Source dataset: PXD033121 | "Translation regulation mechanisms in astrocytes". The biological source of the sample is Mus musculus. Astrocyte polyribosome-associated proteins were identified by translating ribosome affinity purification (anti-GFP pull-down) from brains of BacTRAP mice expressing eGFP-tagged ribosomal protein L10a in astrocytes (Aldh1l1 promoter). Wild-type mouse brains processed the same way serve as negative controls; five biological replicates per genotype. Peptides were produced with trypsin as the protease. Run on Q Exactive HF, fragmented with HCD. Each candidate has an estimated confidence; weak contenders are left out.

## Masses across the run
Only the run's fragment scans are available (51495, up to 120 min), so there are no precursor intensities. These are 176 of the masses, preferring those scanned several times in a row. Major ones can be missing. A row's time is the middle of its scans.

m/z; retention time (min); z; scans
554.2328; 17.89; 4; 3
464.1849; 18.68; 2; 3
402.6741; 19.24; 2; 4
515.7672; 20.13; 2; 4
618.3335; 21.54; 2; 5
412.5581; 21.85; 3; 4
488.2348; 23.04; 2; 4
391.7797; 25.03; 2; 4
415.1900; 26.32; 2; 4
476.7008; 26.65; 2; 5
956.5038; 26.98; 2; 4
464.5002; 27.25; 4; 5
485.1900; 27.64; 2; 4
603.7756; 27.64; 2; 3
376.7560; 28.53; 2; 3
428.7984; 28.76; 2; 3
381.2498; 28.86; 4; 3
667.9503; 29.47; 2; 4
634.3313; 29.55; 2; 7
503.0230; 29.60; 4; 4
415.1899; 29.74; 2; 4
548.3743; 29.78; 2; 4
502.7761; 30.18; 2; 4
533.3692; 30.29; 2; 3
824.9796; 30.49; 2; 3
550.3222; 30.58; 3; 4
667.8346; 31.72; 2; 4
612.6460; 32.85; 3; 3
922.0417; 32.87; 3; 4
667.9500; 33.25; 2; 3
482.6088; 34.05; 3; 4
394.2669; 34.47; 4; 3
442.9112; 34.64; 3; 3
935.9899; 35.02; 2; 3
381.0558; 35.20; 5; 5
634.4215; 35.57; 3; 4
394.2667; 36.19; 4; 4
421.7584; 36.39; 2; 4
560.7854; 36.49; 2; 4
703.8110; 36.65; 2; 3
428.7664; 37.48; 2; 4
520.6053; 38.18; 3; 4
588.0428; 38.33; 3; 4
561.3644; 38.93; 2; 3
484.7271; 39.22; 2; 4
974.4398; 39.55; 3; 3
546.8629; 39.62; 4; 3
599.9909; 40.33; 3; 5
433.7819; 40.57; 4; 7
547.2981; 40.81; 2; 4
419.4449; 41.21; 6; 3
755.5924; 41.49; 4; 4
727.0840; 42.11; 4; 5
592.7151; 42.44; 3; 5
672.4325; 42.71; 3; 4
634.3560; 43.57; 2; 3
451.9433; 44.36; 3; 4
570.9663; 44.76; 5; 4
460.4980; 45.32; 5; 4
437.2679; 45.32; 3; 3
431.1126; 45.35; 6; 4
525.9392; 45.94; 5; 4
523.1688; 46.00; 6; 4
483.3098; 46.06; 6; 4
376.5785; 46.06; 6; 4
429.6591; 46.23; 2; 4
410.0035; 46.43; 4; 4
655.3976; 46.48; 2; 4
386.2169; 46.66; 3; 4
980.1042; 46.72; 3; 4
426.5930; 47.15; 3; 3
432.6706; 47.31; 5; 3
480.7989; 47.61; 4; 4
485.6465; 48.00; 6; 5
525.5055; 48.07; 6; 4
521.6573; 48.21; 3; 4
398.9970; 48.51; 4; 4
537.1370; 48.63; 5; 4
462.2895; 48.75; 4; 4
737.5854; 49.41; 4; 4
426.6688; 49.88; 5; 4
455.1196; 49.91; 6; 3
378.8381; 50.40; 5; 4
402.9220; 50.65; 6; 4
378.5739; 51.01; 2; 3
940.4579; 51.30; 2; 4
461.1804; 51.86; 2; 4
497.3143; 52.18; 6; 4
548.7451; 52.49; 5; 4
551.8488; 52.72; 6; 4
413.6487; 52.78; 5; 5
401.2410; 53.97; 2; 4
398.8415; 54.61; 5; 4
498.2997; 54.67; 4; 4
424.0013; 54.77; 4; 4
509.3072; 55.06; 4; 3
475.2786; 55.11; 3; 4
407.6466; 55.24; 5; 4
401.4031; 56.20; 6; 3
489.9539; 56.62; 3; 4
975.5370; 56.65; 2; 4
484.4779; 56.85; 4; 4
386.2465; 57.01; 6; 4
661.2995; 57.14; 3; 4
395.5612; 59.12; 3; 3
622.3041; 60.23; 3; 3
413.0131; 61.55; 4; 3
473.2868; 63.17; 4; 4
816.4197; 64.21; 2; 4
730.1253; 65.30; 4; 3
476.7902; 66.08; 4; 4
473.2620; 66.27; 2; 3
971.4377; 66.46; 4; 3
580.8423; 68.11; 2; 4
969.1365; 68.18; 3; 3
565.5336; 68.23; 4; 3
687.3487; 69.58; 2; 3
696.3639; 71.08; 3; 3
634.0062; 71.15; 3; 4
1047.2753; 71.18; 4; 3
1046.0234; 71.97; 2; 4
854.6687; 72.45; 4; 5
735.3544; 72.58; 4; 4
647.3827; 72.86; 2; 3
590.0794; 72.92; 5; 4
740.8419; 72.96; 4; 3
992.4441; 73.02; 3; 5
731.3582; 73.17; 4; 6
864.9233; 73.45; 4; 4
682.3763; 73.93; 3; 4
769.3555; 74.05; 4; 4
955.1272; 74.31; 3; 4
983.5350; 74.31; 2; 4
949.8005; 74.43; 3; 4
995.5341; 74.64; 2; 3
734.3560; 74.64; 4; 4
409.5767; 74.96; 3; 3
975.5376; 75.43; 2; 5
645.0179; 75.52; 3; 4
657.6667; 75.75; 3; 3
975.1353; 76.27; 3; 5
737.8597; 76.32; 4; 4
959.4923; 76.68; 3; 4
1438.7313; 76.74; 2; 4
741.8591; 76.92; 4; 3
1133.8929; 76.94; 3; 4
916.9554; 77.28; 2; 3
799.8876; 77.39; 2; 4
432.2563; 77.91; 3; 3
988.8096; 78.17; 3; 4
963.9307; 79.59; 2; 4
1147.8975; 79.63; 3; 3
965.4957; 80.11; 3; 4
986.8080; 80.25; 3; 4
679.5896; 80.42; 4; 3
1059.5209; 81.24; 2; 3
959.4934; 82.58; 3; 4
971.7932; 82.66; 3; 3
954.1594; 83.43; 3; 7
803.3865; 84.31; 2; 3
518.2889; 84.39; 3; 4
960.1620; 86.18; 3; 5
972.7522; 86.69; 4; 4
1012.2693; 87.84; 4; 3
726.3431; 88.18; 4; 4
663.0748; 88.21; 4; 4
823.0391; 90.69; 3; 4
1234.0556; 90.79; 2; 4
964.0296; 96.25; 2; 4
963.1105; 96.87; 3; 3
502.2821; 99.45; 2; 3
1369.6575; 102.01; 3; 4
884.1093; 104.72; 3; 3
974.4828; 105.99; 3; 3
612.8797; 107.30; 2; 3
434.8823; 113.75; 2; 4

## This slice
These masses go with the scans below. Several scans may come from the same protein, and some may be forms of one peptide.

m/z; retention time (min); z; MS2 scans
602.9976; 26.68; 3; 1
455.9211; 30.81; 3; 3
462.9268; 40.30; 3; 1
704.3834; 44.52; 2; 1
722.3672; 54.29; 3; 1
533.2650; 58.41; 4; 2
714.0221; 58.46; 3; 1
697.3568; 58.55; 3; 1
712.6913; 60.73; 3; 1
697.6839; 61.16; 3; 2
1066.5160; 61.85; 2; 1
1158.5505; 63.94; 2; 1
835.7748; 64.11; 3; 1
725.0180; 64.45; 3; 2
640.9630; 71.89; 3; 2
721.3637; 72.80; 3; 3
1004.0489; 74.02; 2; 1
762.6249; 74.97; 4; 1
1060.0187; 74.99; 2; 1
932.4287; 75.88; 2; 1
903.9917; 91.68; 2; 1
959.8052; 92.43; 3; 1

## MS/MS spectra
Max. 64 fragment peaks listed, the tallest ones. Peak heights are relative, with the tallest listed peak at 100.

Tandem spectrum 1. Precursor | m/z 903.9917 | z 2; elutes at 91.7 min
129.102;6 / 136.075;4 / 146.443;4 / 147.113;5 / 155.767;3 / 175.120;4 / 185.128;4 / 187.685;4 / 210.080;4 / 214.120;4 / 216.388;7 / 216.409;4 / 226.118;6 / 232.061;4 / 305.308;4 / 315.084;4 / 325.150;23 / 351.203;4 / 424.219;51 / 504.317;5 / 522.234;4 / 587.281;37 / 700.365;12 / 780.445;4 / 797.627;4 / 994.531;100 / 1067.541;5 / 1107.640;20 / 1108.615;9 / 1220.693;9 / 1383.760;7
Labelled peaks: {"y1": 175.120, "y9": 994.531, "y11": 1220.693, "y12": 1383.760, "b3": 325.150, "b4": 424.219, "b5": 587.281, "b6": 700.365, "int(PQ)": 226.118, "immonium Y": 136.075}
Proposed peptides:
  (+27.99)-APQVYILPPPAEQLSR, probability 40%

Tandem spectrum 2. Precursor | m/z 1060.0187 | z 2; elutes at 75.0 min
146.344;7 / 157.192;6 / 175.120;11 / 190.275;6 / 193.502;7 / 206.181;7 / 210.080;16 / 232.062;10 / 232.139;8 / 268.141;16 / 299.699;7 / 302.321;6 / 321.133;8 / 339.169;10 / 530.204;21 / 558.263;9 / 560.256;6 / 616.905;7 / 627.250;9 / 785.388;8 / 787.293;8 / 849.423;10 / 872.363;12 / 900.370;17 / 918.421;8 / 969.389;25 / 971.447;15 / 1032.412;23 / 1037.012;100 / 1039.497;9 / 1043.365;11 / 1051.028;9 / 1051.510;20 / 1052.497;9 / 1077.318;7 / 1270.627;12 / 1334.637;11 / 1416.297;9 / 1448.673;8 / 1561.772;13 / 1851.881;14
Labelled peaks: {"y1": 175.120, "y2": 232.139, "y5": 558.263, "y7": 785.388, "y9": 971.447, "y11": 1270.627, "y17": 1851.881, "b2": 268.141, "b8": 849.423, "b12": 1334.637, "b14": 1561.772, "precursor-H2O++": 1051.028, "precursor-NH3++": 1051.510}
Proposed peptides:
  (-17.03)-QRPGQGLEWIGEINPNDGR, probability 90%

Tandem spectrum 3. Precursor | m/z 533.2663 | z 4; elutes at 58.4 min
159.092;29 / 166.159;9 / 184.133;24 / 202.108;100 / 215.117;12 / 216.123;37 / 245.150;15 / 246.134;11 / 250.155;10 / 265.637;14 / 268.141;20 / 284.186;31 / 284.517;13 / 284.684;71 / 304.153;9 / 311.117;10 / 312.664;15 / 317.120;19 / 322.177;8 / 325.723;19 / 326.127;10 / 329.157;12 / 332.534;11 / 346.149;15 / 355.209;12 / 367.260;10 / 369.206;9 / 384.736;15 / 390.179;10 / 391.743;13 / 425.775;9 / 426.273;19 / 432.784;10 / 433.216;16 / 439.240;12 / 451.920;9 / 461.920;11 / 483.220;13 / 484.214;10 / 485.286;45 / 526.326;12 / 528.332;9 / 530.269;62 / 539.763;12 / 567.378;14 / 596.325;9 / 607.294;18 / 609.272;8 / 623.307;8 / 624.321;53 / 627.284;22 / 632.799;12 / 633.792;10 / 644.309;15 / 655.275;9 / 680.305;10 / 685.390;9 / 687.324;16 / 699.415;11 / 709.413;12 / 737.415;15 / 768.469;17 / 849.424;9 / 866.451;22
Labelled peaks: {"y4": 433.216, "y5": 530.269, "y5++": 265.637, "y6": 644.309, "y9++": 483.220, "y10++": 539.763, "y11++": 632.799, "b4": 439.240, "b6": 624.321, "b6++": 312.664, "b7": 737.415, "b7++": 369.206, "b8": 866.451, "b12++": 687.324, "b15++": 849.424, "y2-NH3": 215.117, "y3-NH3": 329.157, "y6-NH3": 627.284, "b2-NH3": 268.141, "b6-NH3": 607.294, "b6-NH3++": 304.153, "a6": 596.325, "a7": 709.413, "immonium W": 159.092}
Proposed peptides:
  QRPGQGLEWIGEINPSNGR with a sodium ion in place of a proton (+21.982 Da) (unlocalised), probability 90%

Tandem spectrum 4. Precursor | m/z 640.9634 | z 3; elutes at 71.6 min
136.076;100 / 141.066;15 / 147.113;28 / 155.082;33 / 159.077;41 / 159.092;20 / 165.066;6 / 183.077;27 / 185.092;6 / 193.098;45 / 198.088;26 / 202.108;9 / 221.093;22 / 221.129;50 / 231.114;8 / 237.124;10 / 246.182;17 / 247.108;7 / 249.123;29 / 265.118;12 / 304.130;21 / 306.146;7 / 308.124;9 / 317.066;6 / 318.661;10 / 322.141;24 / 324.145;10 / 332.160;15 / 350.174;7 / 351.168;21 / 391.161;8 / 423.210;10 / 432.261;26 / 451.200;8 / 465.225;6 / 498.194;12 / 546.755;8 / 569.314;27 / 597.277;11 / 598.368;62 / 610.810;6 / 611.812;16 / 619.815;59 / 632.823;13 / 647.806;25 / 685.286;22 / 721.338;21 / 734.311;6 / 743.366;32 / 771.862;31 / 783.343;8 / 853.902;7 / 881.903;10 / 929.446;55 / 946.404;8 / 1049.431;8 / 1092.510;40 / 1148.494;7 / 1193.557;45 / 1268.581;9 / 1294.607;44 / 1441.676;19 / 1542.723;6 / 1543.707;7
Labelled peaks: {"y1": 147.113, "y2": 246.182, "y3": 432.261, "y8": 1193.557, "y8++": 597.277, "y9": 1294.607, "y9++": 647.806, "y10": 1441.676, "y10++": 721.338, "y11": 1542.723, "y11++": 771.862, "y13++": 881.903, "b2": 159.077, "b2-H2O": 141.066, "b3-H2O": 198.088, "int(GYT-H2O)": 304.130, "int(SGY)": 308.124, "int(GYT)": 322.141, "int(TFT-H2O)": 332.160, "int(TFT)": 350.174, "immonium Y": 136.076, "immonium W": 159.092}
Proposed peptides:
  ASGYTFTSYWM(+57.02)HWVK, probability 70%

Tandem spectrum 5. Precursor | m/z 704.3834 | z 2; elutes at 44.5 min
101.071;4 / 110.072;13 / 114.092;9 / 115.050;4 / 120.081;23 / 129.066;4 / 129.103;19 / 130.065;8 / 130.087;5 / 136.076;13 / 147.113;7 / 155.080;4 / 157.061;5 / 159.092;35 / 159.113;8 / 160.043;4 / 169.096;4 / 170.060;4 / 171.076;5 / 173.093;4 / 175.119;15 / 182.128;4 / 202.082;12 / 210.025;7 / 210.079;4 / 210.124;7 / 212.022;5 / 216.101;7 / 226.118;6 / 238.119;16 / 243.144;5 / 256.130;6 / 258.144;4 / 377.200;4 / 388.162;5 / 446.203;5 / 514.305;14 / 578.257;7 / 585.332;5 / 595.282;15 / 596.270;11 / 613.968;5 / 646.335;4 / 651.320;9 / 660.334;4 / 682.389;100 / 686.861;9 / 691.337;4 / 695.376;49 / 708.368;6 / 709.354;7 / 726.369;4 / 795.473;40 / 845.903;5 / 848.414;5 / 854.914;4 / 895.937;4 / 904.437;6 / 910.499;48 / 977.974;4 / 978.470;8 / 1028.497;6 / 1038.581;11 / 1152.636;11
Labelled peaks: {"y1": 175.119, "y4": 514.305, "y5": 585.332, "y6": 682.389, "y7": 795.473, "y8": 910.499, "y9": 1038.581, "y10": 1152.636, "b2": 256.130, "b6": 726.369, "b2-H2O": 238.119, "b5-H2O": 595.282, "b5-NH3": 596.270, "b6-H2O": 708.368, "b6-NH3": 709.354, "a1": 114.092, "precursor-H2O++": 695.376, "int(PA)": 169.096, "int(NK)": 243.144}
Proposed peptides:
  (+42.01)-VNNKDLPAPIER, probability 90%

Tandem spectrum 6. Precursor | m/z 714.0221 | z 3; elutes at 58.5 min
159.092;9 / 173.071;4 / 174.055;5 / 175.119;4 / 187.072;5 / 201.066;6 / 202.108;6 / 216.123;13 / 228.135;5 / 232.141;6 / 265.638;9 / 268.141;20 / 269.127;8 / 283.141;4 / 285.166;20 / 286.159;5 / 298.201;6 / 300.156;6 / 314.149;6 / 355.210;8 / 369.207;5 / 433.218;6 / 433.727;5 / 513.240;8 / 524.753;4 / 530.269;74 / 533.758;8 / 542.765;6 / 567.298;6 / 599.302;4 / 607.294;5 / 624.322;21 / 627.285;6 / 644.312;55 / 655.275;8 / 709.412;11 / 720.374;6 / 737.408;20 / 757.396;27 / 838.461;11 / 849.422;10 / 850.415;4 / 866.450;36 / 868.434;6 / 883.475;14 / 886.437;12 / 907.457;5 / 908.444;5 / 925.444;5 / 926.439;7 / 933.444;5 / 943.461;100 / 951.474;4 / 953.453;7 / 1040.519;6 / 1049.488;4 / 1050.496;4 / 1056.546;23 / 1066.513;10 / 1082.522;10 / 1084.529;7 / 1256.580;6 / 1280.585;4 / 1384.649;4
Relative to scan 3, the neutral mass is about 10.01 Da heavier. Recurring here: scan 3's b6, b7, b7++, b8, y4, y5, y5++ and y6.
Labelled peaks: {"y1": 175.119, "y2": 232.141, "y4": 433.218, "y5": 530.269, "y5++": 265.638, "y6": 644.312, "y7": 757.396, "y8": 886.437, "y9": 943.461, "y10": 1056.546, "b2": 285.166, "b5": 567.298, "b6": 624.322, "b7": 737.408, "b7++": 369.207, "b8": 866.450, "b8++": 433.727, "b9": 1084.529, "b9++": 542.765, "b10++": 599.302, "y5-NH3": 513.240, "y6-NH3": 627.285, "y6-NH3++": 314.149, "y8-H2O": 868.434, "y9-H2O": 925.444, "y9-NH3": 926.439, "b2-NH3": 268.141, "b6-NH3": 607.294, "b7-NH3": 720.374, "b8-NH3": 849.422, "b9-H2O": 1066.513, "b9-H2O++": 533.758, "a7": 709.412, "int(GE)": 187.072, "int(IN)": 228.135, "int(PGQ)": 283.141, "int(GLE)": 300.156, "immonium W": 159.092}
Proposed peptides:
  QRPGQGLEW(+31.99)IGEINPSNGR, probability 90%

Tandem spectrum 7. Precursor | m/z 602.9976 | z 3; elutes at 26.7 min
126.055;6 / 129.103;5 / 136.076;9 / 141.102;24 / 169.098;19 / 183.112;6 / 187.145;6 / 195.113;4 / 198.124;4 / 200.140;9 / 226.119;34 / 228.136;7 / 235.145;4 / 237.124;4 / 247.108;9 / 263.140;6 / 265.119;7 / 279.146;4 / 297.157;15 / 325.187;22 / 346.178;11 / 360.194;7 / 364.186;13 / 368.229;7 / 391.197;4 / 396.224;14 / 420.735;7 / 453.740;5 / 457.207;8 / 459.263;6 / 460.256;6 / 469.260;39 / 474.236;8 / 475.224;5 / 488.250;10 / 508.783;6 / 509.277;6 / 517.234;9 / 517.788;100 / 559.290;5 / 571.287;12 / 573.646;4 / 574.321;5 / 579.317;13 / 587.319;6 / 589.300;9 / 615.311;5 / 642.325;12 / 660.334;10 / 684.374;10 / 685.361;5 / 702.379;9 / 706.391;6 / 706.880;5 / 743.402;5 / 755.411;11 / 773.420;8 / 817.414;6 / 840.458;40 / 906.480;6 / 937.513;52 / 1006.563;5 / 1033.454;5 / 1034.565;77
Labelled peaks: {"y5": 660.334, "y12++": 706.391, "y15+++": 579.317, "b2": 169.098, "b3": 297.157, "b4": 396.224, "b5": 559.290, "y5-H2O": 642.325, "b3-H2O": 279.146, "a2": 141.102, "a4": 368.229, "immonium Y": 136.076}
Proposed peptides:
  APQVYILPPPAEQLS(+27.99)R, probability 35%

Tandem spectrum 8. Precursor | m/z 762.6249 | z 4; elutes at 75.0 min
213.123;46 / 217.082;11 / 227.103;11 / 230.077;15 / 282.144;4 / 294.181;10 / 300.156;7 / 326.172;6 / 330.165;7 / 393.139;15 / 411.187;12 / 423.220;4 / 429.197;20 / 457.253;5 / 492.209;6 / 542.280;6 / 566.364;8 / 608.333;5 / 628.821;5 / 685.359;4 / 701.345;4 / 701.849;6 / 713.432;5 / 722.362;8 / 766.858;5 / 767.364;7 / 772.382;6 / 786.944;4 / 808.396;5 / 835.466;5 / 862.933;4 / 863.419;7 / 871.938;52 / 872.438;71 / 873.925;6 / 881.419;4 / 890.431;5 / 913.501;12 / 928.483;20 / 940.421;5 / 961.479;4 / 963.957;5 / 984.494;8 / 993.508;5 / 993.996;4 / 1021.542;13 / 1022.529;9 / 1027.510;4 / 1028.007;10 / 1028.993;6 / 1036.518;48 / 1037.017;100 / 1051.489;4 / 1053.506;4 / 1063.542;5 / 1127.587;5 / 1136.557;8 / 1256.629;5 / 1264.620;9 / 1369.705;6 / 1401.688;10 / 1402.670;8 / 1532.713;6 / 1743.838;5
Labelled peaks: none made
Proposed peptides: unassigned

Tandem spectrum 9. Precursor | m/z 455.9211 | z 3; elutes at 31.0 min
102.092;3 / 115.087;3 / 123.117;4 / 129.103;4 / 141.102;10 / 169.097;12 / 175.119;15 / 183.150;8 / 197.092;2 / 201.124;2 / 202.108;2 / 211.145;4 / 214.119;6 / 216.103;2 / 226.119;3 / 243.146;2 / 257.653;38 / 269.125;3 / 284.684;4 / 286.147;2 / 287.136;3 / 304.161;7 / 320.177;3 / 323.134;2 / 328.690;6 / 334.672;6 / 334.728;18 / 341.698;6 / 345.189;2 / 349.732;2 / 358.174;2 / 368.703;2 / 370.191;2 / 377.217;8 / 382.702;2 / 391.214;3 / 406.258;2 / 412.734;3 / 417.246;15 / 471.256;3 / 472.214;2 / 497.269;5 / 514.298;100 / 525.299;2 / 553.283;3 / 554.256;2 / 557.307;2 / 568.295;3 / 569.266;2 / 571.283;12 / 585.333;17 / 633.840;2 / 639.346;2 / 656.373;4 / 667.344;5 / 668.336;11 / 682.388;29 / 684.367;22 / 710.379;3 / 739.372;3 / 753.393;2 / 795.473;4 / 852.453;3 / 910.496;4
Compared with scan 5, this peptide measures about 42.01 Da lighter. Recurring here: that scan's y1, y4, y5, y6, y7 and y8. Shifted by that mass: scan 5's b2 to 214.119, b6 to 684.367.
Labelled peaks: {"y1": 175.119, "y2": 304.161, "y3": 417.246, "y4": 514.298, "y4++": 257.653, "y5": 585.333, "y6": 682.388, "y6++": 341.698, "y7": 795.473, "y8": 910.496, "y11++": 633.840, "b2": 214.119, "b5": 571.283, "b5++": 286.147, "b6": 684.367, "b7++": 391.214, "b8": 852.453, "y2-NH3": 287.136, "y4-NH3": 497.269, "b2-NH3": 197.092, "b5-NH3": 554.256, "b6-NH3": 667.344, "b7-NH3++": 382.702, "a6": 656.373, "int(PA-CO)": 141.102, "int(PA)": 169.097, "int(LP-CO)": 183.150, "int(LP)": 211.145, "int(NK)": 243.146, "int(NKD)": 358.174, "int(NKDL)": 471.256, "int(NNKD)": 472.214}
Proposed peptides:
  VNNKDLPAPIER, probability 99%

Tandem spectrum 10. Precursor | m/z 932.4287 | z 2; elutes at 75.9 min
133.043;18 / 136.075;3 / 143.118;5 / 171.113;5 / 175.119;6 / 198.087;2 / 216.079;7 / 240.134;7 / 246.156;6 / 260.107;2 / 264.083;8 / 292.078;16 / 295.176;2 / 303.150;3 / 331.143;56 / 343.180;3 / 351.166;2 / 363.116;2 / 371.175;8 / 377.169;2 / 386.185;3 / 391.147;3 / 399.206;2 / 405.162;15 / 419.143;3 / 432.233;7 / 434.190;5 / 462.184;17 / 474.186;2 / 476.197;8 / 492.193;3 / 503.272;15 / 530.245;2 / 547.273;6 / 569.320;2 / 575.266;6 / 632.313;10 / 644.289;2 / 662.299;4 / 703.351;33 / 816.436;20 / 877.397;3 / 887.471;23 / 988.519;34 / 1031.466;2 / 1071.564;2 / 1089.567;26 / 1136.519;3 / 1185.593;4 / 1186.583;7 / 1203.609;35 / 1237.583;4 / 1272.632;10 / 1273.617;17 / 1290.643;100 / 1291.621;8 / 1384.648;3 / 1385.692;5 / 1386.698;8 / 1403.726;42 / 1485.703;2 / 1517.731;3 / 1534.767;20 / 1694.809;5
Labelled peaks: {"y4": 569.320, "y9": 1237.583, "y10": 1384.648, "y11": 1485.703, "b3-H2O": 198.087, "immonium Y": 136.075}
Proposed peptides:
  ASGYTFTSYWMHWVK, probability 90%
Probably co-isolated: AVC(+57.02)MLSNTTAIAEAWAR, 2+, precursor 932.96. Ions: b2 171.113, y1 175.119, y2 246.156, b3 331.143, y3 432.233, b4 462.184, y4 503.272, b5 575.266, y5 632.313, b6 662.299, y6 703.351, y7 816.436, b8 877.397, y8 887.471, y9 988.519, y10 1089.567, y11 1203.609, y12 1290.643, y13 1403.726, y14 1534.767, y15 1694.809

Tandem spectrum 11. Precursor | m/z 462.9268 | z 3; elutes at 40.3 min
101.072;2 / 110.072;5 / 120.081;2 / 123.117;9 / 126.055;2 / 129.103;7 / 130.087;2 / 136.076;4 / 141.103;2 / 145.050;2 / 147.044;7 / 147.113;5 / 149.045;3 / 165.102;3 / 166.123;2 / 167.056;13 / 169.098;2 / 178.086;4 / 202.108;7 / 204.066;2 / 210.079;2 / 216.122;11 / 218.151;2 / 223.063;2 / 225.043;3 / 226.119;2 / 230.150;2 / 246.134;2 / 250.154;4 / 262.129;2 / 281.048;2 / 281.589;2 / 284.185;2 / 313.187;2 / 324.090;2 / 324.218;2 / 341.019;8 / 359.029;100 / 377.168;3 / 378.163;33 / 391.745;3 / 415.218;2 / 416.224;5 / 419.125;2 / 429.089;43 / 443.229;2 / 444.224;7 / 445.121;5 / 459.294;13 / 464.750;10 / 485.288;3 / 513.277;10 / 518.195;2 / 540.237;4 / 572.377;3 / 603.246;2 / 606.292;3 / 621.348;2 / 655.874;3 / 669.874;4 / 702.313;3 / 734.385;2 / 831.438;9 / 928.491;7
Labelled peaks: {"y1": 147.113, "y4": 459.294, "y4++": 230.150, "y5": 572.377, "b4": 518.195, "b6": 702.313, "b8": 928.491, "y1-H2O": 129.103, "y1-NH3": 130.087}
Proposed peptides:
  VC(+57.02)EEIAIIPSKK, probability 90%

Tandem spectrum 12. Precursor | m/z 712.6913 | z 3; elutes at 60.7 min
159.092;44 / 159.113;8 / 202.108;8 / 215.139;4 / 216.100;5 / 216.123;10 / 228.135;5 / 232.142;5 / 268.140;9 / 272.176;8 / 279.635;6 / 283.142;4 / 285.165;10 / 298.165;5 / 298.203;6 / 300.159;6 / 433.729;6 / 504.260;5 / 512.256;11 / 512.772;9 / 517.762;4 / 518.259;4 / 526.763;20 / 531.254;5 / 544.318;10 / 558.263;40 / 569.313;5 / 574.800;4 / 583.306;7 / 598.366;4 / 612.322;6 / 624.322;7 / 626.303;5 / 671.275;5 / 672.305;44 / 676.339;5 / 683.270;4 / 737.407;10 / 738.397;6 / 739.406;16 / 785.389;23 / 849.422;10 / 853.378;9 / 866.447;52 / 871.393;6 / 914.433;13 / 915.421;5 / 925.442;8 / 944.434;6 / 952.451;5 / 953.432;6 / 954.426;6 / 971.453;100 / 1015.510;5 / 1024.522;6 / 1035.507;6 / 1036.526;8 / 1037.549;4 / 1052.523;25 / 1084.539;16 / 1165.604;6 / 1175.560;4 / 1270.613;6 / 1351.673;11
Relative to scan 2, the neutral mass is about 17.03 Da heavier. Shared peaks include that scan's y2, y5, y7, y9 and y11. Shifted by that mass: that scan's b2 to 285.165, b8 to 866.447, b12 to 1351.673.
Labelled peaks: {"y2": 232.142, "y5": 558.263, "y5++": 279.635, "y6": 672.305, "y7": 785.389, "y8": 914.433, "y9": 971.453, "y10": 1084.539, "y11": 1270.613, "y15++": 849.422, "b2": 285.165, "b6": 624.322, "b7": 737.407, "b8": 866.447, "b8++": 433.729, "b9": 1052.523, "b9++": 526.763, "b10": 1165.604, "b10++": 583.306, "b12": 1351.673, "b12++": 676.339, "y9-H2O": 953.432, "y9-NH3": 954.426, "b2-NH3": 268.140, "b9-NH3": 1035.507, "b9-H2O++": 517.762, "b9-NH3++": 518.259, "b10-NH3++": 574.800, "int(IN)": 228.135, "int(PGQ)": 283.142, "immonium W": 159.092}
Proposed peptides:
  QRPGQGLEWIGEINPNDGR, probability 99%

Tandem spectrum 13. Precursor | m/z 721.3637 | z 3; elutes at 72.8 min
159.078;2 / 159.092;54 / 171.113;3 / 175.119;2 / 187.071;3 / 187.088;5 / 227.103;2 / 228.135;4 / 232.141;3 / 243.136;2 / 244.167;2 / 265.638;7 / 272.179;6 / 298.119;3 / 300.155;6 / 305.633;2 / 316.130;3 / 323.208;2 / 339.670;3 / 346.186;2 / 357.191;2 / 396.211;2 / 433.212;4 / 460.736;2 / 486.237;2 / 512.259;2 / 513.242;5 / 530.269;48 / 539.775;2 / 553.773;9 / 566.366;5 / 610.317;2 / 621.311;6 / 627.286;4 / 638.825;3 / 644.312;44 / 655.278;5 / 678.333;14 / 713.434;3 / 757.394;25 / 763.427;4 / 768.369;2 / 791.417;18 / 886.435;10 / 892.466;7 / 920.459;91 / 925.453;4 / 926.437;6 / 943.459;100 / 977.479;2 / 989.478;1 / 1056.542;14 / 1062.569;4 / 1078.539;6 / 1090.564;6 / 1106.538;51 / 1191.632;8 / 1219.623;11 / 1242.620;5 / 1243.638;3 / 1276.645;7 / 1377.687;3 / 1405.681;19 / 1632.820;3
Labelled peaks: {"y1": 175.119, "y2": 232.141, "y9++": 486.237, "y17++": 926.437, "b7": 763.427, "b8": 892.466, "b9": 1078.539, "b9++": 539.775, "b10": 1191.632, "b12": 1377.687, "y6-NH3": 655.278, "y7-NH3": 768.369, "immonium W": 159.092}
Proposed peptides:
  (+26.02)-QRPGQGLEWIGEINPNDGR, probability 30%

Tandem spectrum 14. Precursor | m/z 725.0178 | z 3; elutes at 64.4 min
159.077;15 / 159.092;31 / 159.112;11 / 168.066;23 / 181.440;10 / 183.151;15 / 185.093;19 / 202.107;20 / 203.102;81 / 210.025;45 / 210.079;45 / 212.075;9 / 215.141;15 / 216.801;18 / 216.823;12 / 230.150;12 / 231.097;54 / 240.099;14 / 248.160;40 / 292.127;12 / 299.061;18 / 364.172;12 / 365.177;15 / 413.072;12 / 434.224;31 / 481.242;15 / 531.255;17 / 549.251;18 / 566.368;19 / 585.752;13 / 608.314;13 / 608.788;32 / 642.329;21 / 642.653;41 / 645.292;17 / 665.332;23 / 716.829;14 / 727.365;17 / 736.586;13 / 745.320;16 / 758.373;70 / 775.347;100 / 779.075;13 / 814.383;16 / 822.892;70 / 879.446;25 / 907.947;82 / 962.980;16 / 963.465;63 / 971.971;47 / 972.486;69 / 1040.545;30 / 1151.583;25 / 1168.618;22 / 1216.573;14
Labelled peaks: {"y2": 248.160, "y4": 434.224, "y5": 549.251, "y7": 775.347, "y11": 1216.573, "y11++": 608.788, "y12++": 665.332, "y13++": 758.373, "y14++": 822.892, "y15++": 879.446, "y16++": 907.947, "y17++": 971.971, "b2": 231.097, "b11++": 642.329, "b17++": 963.465, "y2-H2O": 230.150, "y14-NH3++": 814.383, "y17-H2O++": 962.980, "a2": 203.102, "immonium W": 159.092}
Proposed peptides:
  TEQGLEWIGRIDPEDGETK, probability 99%

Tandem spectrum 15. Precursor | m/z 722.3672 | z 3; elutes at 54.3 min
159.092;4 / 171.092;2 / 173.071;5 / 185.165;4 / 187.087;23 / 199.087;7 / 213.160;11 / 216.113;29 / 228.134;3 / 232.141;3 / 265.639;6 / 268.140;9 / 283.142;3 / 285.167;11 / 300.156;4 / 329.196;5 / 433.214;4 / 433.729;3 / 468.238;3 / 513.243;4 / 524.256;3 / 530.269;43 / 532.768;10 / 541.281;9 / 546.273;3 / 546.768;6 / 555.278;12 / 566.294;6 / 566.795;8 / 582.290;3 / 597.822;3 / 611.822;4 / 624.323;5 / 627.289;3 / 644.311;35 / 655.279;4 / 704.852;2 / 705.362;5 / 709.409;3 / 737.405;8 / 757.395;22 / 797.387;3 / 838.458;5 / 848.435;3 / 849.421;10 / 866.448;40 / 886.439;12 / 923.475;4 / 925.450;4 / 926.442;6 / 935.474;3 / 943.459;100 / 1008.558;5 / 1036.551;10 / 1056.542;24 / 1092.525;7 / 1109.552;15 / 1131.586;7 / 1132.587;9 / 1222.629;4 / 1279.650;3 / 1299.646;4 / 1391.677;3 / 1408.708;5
Labelled peaks: none made
Proposed peptides: unknown

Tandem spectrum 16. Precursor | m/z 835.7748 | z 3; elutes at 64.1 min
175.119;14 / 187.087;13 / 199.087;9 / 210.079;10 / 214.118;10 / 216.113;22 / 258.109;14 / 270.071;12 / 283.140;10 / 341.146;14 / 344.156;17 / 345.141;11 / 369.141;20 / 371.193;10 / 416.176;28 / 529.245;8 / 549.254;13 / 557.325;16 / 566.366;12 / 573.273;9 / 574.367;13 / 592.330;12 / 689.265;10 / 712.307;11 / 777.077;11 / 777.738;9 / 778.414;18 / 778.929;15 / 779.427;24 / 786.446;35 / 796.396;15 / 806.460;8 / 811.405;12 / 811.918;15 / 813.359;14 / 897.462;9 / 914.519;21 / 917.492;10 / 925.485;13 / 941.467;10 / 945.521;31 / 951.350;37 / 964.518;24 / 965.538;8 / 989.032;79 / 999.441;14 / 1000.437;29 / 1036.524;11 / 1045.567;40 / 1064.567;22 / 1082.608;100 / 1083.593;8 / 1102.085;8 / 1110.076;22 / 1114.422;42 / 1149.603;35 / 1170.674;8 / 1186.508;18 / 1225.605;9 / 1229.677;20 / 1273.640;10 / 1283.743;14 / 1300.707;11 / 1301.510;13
Labelled peaks: {"y1": 175.119, "y5": 574.367, "y7": 786.446, "y10": 1170.674, "y11": 1283.743, "y13++": 778.929, "y16++": 945.521, "y17++": 989.032, "y18++": 1045.567, "y19++": 1110.076, "b4": 416.176, "b19-H2O++": 1036.524, "int(SQE)": 345.141, "int(QEI)": 371.193, "y13++ 13C": 779.427}
Proposed peptides:
  ASQEISGYLSWLQQKPDGTIKR, probability 90%

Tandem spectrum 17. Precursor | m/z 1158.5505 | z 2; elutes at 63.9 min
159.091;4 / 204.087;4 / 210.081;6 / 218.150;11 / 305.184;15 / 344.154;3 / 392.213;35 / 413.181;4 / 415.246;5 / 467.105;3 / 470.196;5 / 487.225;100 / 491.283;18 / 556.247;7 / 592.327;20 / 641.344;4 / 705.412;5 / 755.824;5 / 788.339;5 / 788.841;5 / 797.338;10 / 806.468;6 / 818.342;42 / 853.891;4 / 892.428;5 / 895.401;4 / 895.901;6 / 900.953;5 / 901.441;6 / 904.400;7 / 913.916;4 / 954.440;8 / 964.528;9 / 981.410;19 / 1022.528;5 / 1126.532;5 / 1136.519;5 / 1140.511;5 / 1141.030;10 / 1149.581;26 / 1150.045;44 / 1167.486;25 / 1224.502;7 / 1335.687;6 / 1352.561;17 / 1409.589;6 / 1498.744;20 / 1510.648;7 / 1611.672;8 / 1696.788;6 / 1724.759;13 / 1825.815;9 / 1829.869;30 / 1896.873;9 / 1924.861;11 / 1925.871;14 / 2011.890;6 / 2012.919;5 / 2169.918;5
Labelled peaks: {"y2": 218.150, "y3": 305.184, "y4": 392.213, "y5": 491.283, "y6": 592.327, "b15": 1724.759, "b16": 1825.815, "b17": 1924.861, "b18": 2011.890, "y17-H2O++": 900.953, "y17-NH3++": 901.441, "b15-H2O++": 853.891, "b16-H2O++": 904.400, "precursor-NH3++": 1150.045, "immonium W": 159.091, "b17 13C": 1925.871}
Proposed peptides:
  SSHWYFDVWGTGTTVTVSSAK, probability 40%

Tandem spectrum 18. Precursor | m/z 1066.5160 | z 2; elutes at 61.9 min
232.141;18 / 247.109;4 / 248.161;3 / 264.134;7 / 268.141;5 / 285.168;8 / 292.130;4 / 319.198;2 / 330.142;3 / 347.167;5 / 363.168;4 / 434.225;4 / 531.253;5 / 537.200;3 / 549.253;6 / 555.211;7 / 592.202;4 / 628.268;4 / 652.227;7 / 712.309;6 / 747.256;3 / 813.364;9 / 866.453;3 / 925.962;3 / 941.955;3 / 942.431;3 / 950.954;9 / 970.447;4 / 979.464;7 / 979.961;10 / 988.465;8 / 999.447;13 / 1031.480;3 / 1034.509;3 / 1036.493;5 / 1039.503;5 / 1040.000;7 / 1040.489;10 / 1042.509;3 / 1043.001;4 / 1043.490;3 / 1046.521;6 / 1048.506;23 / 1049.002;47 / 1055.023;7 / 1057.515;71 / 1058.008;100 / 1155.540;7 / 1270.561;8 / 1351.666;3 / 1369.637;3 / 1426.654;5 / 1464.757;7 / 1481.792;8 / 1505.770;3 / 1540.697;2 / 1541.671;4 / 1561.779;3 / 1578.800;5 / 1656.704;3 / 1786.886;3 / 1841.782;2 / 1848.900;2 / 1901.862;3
Labelled peaks: none made
Proposed peptides: no peptide assigned

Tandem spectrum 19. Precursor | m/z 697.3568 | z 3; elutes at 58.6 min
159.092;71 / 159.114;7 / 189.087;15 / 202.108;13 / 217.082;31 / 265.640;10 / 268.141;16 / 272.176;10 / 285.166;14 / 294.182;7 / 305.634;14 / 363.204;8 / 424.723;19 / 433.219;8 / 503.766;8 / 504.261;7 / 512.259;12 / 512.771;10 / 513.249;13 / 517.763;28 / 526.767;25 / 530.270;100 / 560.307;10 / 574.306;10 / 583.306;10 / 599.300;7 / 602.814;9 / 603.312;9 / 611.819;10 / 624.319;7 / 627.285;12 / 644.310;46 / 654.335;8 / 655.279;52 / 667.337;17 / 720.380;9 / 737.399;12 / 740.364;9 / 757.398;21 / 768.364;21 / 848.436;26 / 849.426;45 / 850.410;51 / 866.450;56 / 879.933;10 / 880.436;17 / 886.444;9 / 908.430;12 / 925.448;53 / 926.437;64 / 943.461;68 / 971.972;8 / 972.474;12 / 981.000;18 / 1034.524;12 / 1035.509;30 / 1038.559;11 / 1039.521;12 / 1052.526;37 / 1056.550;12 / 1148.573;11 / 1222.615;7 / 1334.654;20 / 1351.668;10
Labelled peaks: none made
Proposed peptides: no reliable match

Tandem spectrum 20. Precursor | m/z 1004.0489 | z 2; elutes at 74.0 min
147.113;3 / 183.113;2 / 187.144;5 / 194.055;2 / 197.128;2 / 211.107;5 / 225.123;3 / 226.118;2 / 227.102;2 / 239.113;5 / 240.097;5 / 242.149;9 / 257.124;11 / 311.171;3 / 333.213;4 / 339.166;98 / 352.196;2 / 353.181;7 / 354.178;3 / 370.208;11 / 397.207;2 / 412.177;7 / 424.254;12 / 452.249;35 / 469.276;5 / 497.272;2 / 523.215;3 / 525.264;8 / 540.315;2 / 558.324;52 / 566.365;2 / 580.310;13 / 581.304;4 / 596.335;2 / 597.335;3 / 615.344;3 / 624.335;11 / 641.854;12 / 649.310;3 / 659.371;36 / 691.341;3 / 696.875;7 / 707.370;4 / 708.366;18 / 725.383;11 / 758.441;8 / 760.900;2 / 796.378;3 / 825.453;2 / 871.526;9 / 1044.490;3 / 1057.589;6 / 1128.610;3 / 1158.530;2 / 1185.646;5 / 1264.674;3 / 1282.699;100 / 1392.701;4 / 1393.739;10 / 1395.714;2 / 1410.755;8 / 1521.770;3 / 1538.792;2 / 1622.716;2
Labelled peaks: {"y1": 147.113, "y3": 333.213, "y6": 558.324, "y13": 1282.699, "y13++": 641.854, "y14": 1410.755, "b4": 469.276, "b5": 597.335, "y6-H2O": 540.315, "y14-NH3": 1393.739, "y14-H2O++": 696.875, "y15-H2O++": 760.900, "b2-NH3": 211.107, "b3-NH3": 339.166, "b4-NH3": 452.249, "b5-NH3": 580.310, "b6-NH3": 708.366, "int(PGA)": 226.118, "int(QL)": 242.149, "int(QQ)": 257.124, "int(QLQ)": 370.208}
Proposed peptides:
  QVQLQQSD(-18.01)AELVKPGASVK, probability 20%
  QVQLQQSDAE(-18.01)LVKPGASVK, probability 10%
  QVQLQQS(-18.01)DAELVKPGASVK, probability 10%
These differ only in where the modification sits.

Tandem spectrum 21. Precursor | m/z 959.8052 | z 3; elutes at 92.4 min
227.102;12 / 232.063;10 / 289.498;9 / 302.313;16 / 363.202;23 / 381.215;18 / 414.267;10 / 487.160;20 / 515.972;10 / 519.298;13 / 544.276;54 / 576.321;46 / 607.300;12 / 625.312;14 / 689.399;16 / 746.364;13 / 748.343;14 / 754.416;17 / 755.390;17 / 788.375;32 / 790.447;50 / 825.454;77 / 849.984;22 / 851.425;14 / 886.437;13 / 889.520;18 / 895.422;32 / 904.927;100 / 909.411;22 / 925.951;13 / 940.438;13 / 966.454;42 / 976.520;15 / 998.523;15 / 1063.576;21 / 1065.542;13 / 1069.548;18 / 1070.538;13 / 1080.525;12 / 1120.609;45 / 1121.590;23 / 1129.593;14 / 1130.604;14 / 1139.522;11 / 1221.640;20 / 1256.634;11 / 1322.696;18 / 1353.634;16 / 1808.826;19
Labelled peaks: {"y4": 519.298, "y5": 576.321, "y6": 689.399, "y7": 790.447, "y8": 889.520, "y10": 1063.576, "y11": 1120.609, "y12": 1221.640, "y13": 1322.696, "y18": 1808.826, "y18++": 904.927, "y19++": 940.438, "b6": 625.312, "b7": 788.375, "b9": 998.523, "b10": 1069.548, "b2-H2O": 227.102, "b6-H2O": 607.300, "int(PPSV)": 381.215, "int(PGC(+57.02)GD)": 487.160, "int(PPSVY)": 544.276}
Proposed peptides:
  (+42.01)-TTPPSVYPLAPGC(+57.02)GDTTGSSVTLGC(+57.02)LVK, probability 30%

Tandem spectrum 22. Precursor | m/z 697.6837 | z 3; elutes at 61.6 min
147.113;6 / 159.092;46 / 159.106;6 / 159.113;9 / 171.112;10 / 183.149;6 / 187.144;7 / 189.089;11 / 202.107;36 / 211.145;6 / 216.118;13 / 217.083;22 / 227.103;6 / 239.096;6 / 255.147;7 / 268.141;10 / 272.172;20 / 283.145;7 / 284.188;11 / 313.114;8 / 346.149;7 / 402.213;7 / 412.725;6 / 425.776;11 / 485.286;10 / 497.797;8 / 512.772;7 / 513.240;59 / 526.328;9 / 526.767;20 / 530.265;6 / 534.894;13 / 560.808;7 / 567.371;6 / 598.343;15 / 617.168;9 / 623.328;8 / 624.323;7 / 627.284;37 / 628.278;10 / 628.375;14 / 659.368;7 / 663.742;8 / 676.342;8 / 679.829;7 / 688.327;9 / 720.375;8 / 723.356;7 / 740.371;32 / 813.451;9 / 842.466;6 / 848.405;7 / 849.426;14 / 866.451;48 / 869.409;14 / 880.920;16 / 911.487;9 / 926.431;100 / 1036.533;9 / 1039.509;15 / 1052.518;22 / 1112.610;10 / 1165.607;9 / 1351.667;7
Labelled peaks: {"y5": 513.240, "y6": 627.284, "y7": 740.371, "y8": 869.409, "y9": 926.431, "y10": 1039.509, "b6": 624.323, "b8": 866.451, "b9": 1052.518, "b9++": 526.767, "b10": 1165.607, "b12": 1351.667, "b12++": 676.342, "y7-NH3": 723.356, "b2-NH3": 268.141, "b7-NH3": 720.375, "b8-NH3": 849.426, "int(GL)": 171.112, "immonium W": 159.092}
Proposed peptides:
  QRPGQGLEWIGEINPSN(-17.03)GR, probability 30%
  QRPGQGLEWIGEIN(-17.03)PSNGR, probability 5%
These differ only in where the modification sits.

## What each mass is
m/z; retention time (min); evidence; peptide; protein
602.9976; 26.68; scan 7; APQVYILPPPAEQLS(+27.99)R (only a guess); Ighg, if the peptide is right
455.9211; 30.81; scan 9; VNNKDLPAPIER; Ighg2a (or a close relative)
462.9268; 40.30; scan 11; VC(+57.02)EEIAIIPSKK; Rps17
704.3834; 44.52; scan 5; (+42.01)-VNNKDLPAPIER; Ighg2a (or a close relative)
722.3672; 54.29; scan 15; unassigned; -
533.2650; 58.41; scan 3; QRPGQGLEWIGEINPSNGR plus a sodium ion in place of a proton (+21.982 Da), site not determined; Ighv1-62
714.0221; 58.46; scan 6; QRPGQGLEW(+31.99)IGEINPSNGR; Ighv1-62
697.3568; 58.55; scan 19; unassigned; -
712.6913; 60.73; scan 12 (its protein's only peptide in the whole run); QRPGQGLEWIGEINPNDGR; Ig heavy chain V region TEPC 1017 (P03980) (rests on one peptide)
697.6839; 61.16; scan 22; QRPGQGLEWIGEINPSN(-17.03)GR (only a guess); Ighv1-62, if the peptide is right
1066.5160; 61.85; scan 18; unassigned; -
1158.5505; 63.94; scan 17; SSHWYFDVWGTGTTVTVSSAK (only a guess); a variant or close relative of MAb 31C6 heavy chain (A0A0B6VMB2), if the peptide is right
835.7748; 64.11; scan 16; ASQEISGYLSWLQQKPDGTIKR; Igkv9-124
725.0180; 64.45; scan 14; TEQGLEWIGRIDPEDGETK; IgM heavy chain VDJ region (X5J5K7)
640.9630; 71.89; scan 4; ASGYTFTSYWM(+57.02)HWVK (uncertain); Ighv1-62 (or a close relative), if the peptide is right
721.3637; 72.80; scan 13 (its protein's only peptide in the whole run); (+26.02)-QRPGQGLEWIGEINPNDGR (only a guess); Ig heavy chain V region TEPC 1017 (P03980), if the peptide is right (rests on one peptide)
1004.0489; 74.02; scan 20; QVQLQQSD(-18.01)AELVKPGASVK (only a guess); a variant or close relative of MAb 31C6 heavy chain (A0A0B6VMB2), if the peptide is right
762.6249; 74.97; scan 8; unassigned; -
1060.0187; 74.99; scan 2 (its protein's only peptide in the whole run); (-17.03)-QRPGQGLEWIGEINPNDGR; Ig heavy chain V region TEPC 1017 (P03980) (rests on one peptide)
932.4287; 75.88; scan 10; ASGYTFTSYWMHWVK; Ighv1-62 (or a close relative)
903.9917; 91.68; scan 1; (+27.99)-APQVYILPPPAEQLSR (only a guess); Ighg, if the peptide is right
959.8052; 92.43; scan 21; (+42.01)-TTPPSVYPLAPGC(+57.02)GDTTGSSVTLGC(+57.02)LVK (only a guess); Ighg, if the peptide is right

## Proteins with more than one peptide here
- Scans 3, 6 and 10: 2 peptides of IgG1 heavy chain VDJ region (Ighv1-62, X5J5R3). These scans cover residues 16-49 of its 115 residues. 1 of the peptides could also come from a close relative. Scans 4 and 22 may belong here too.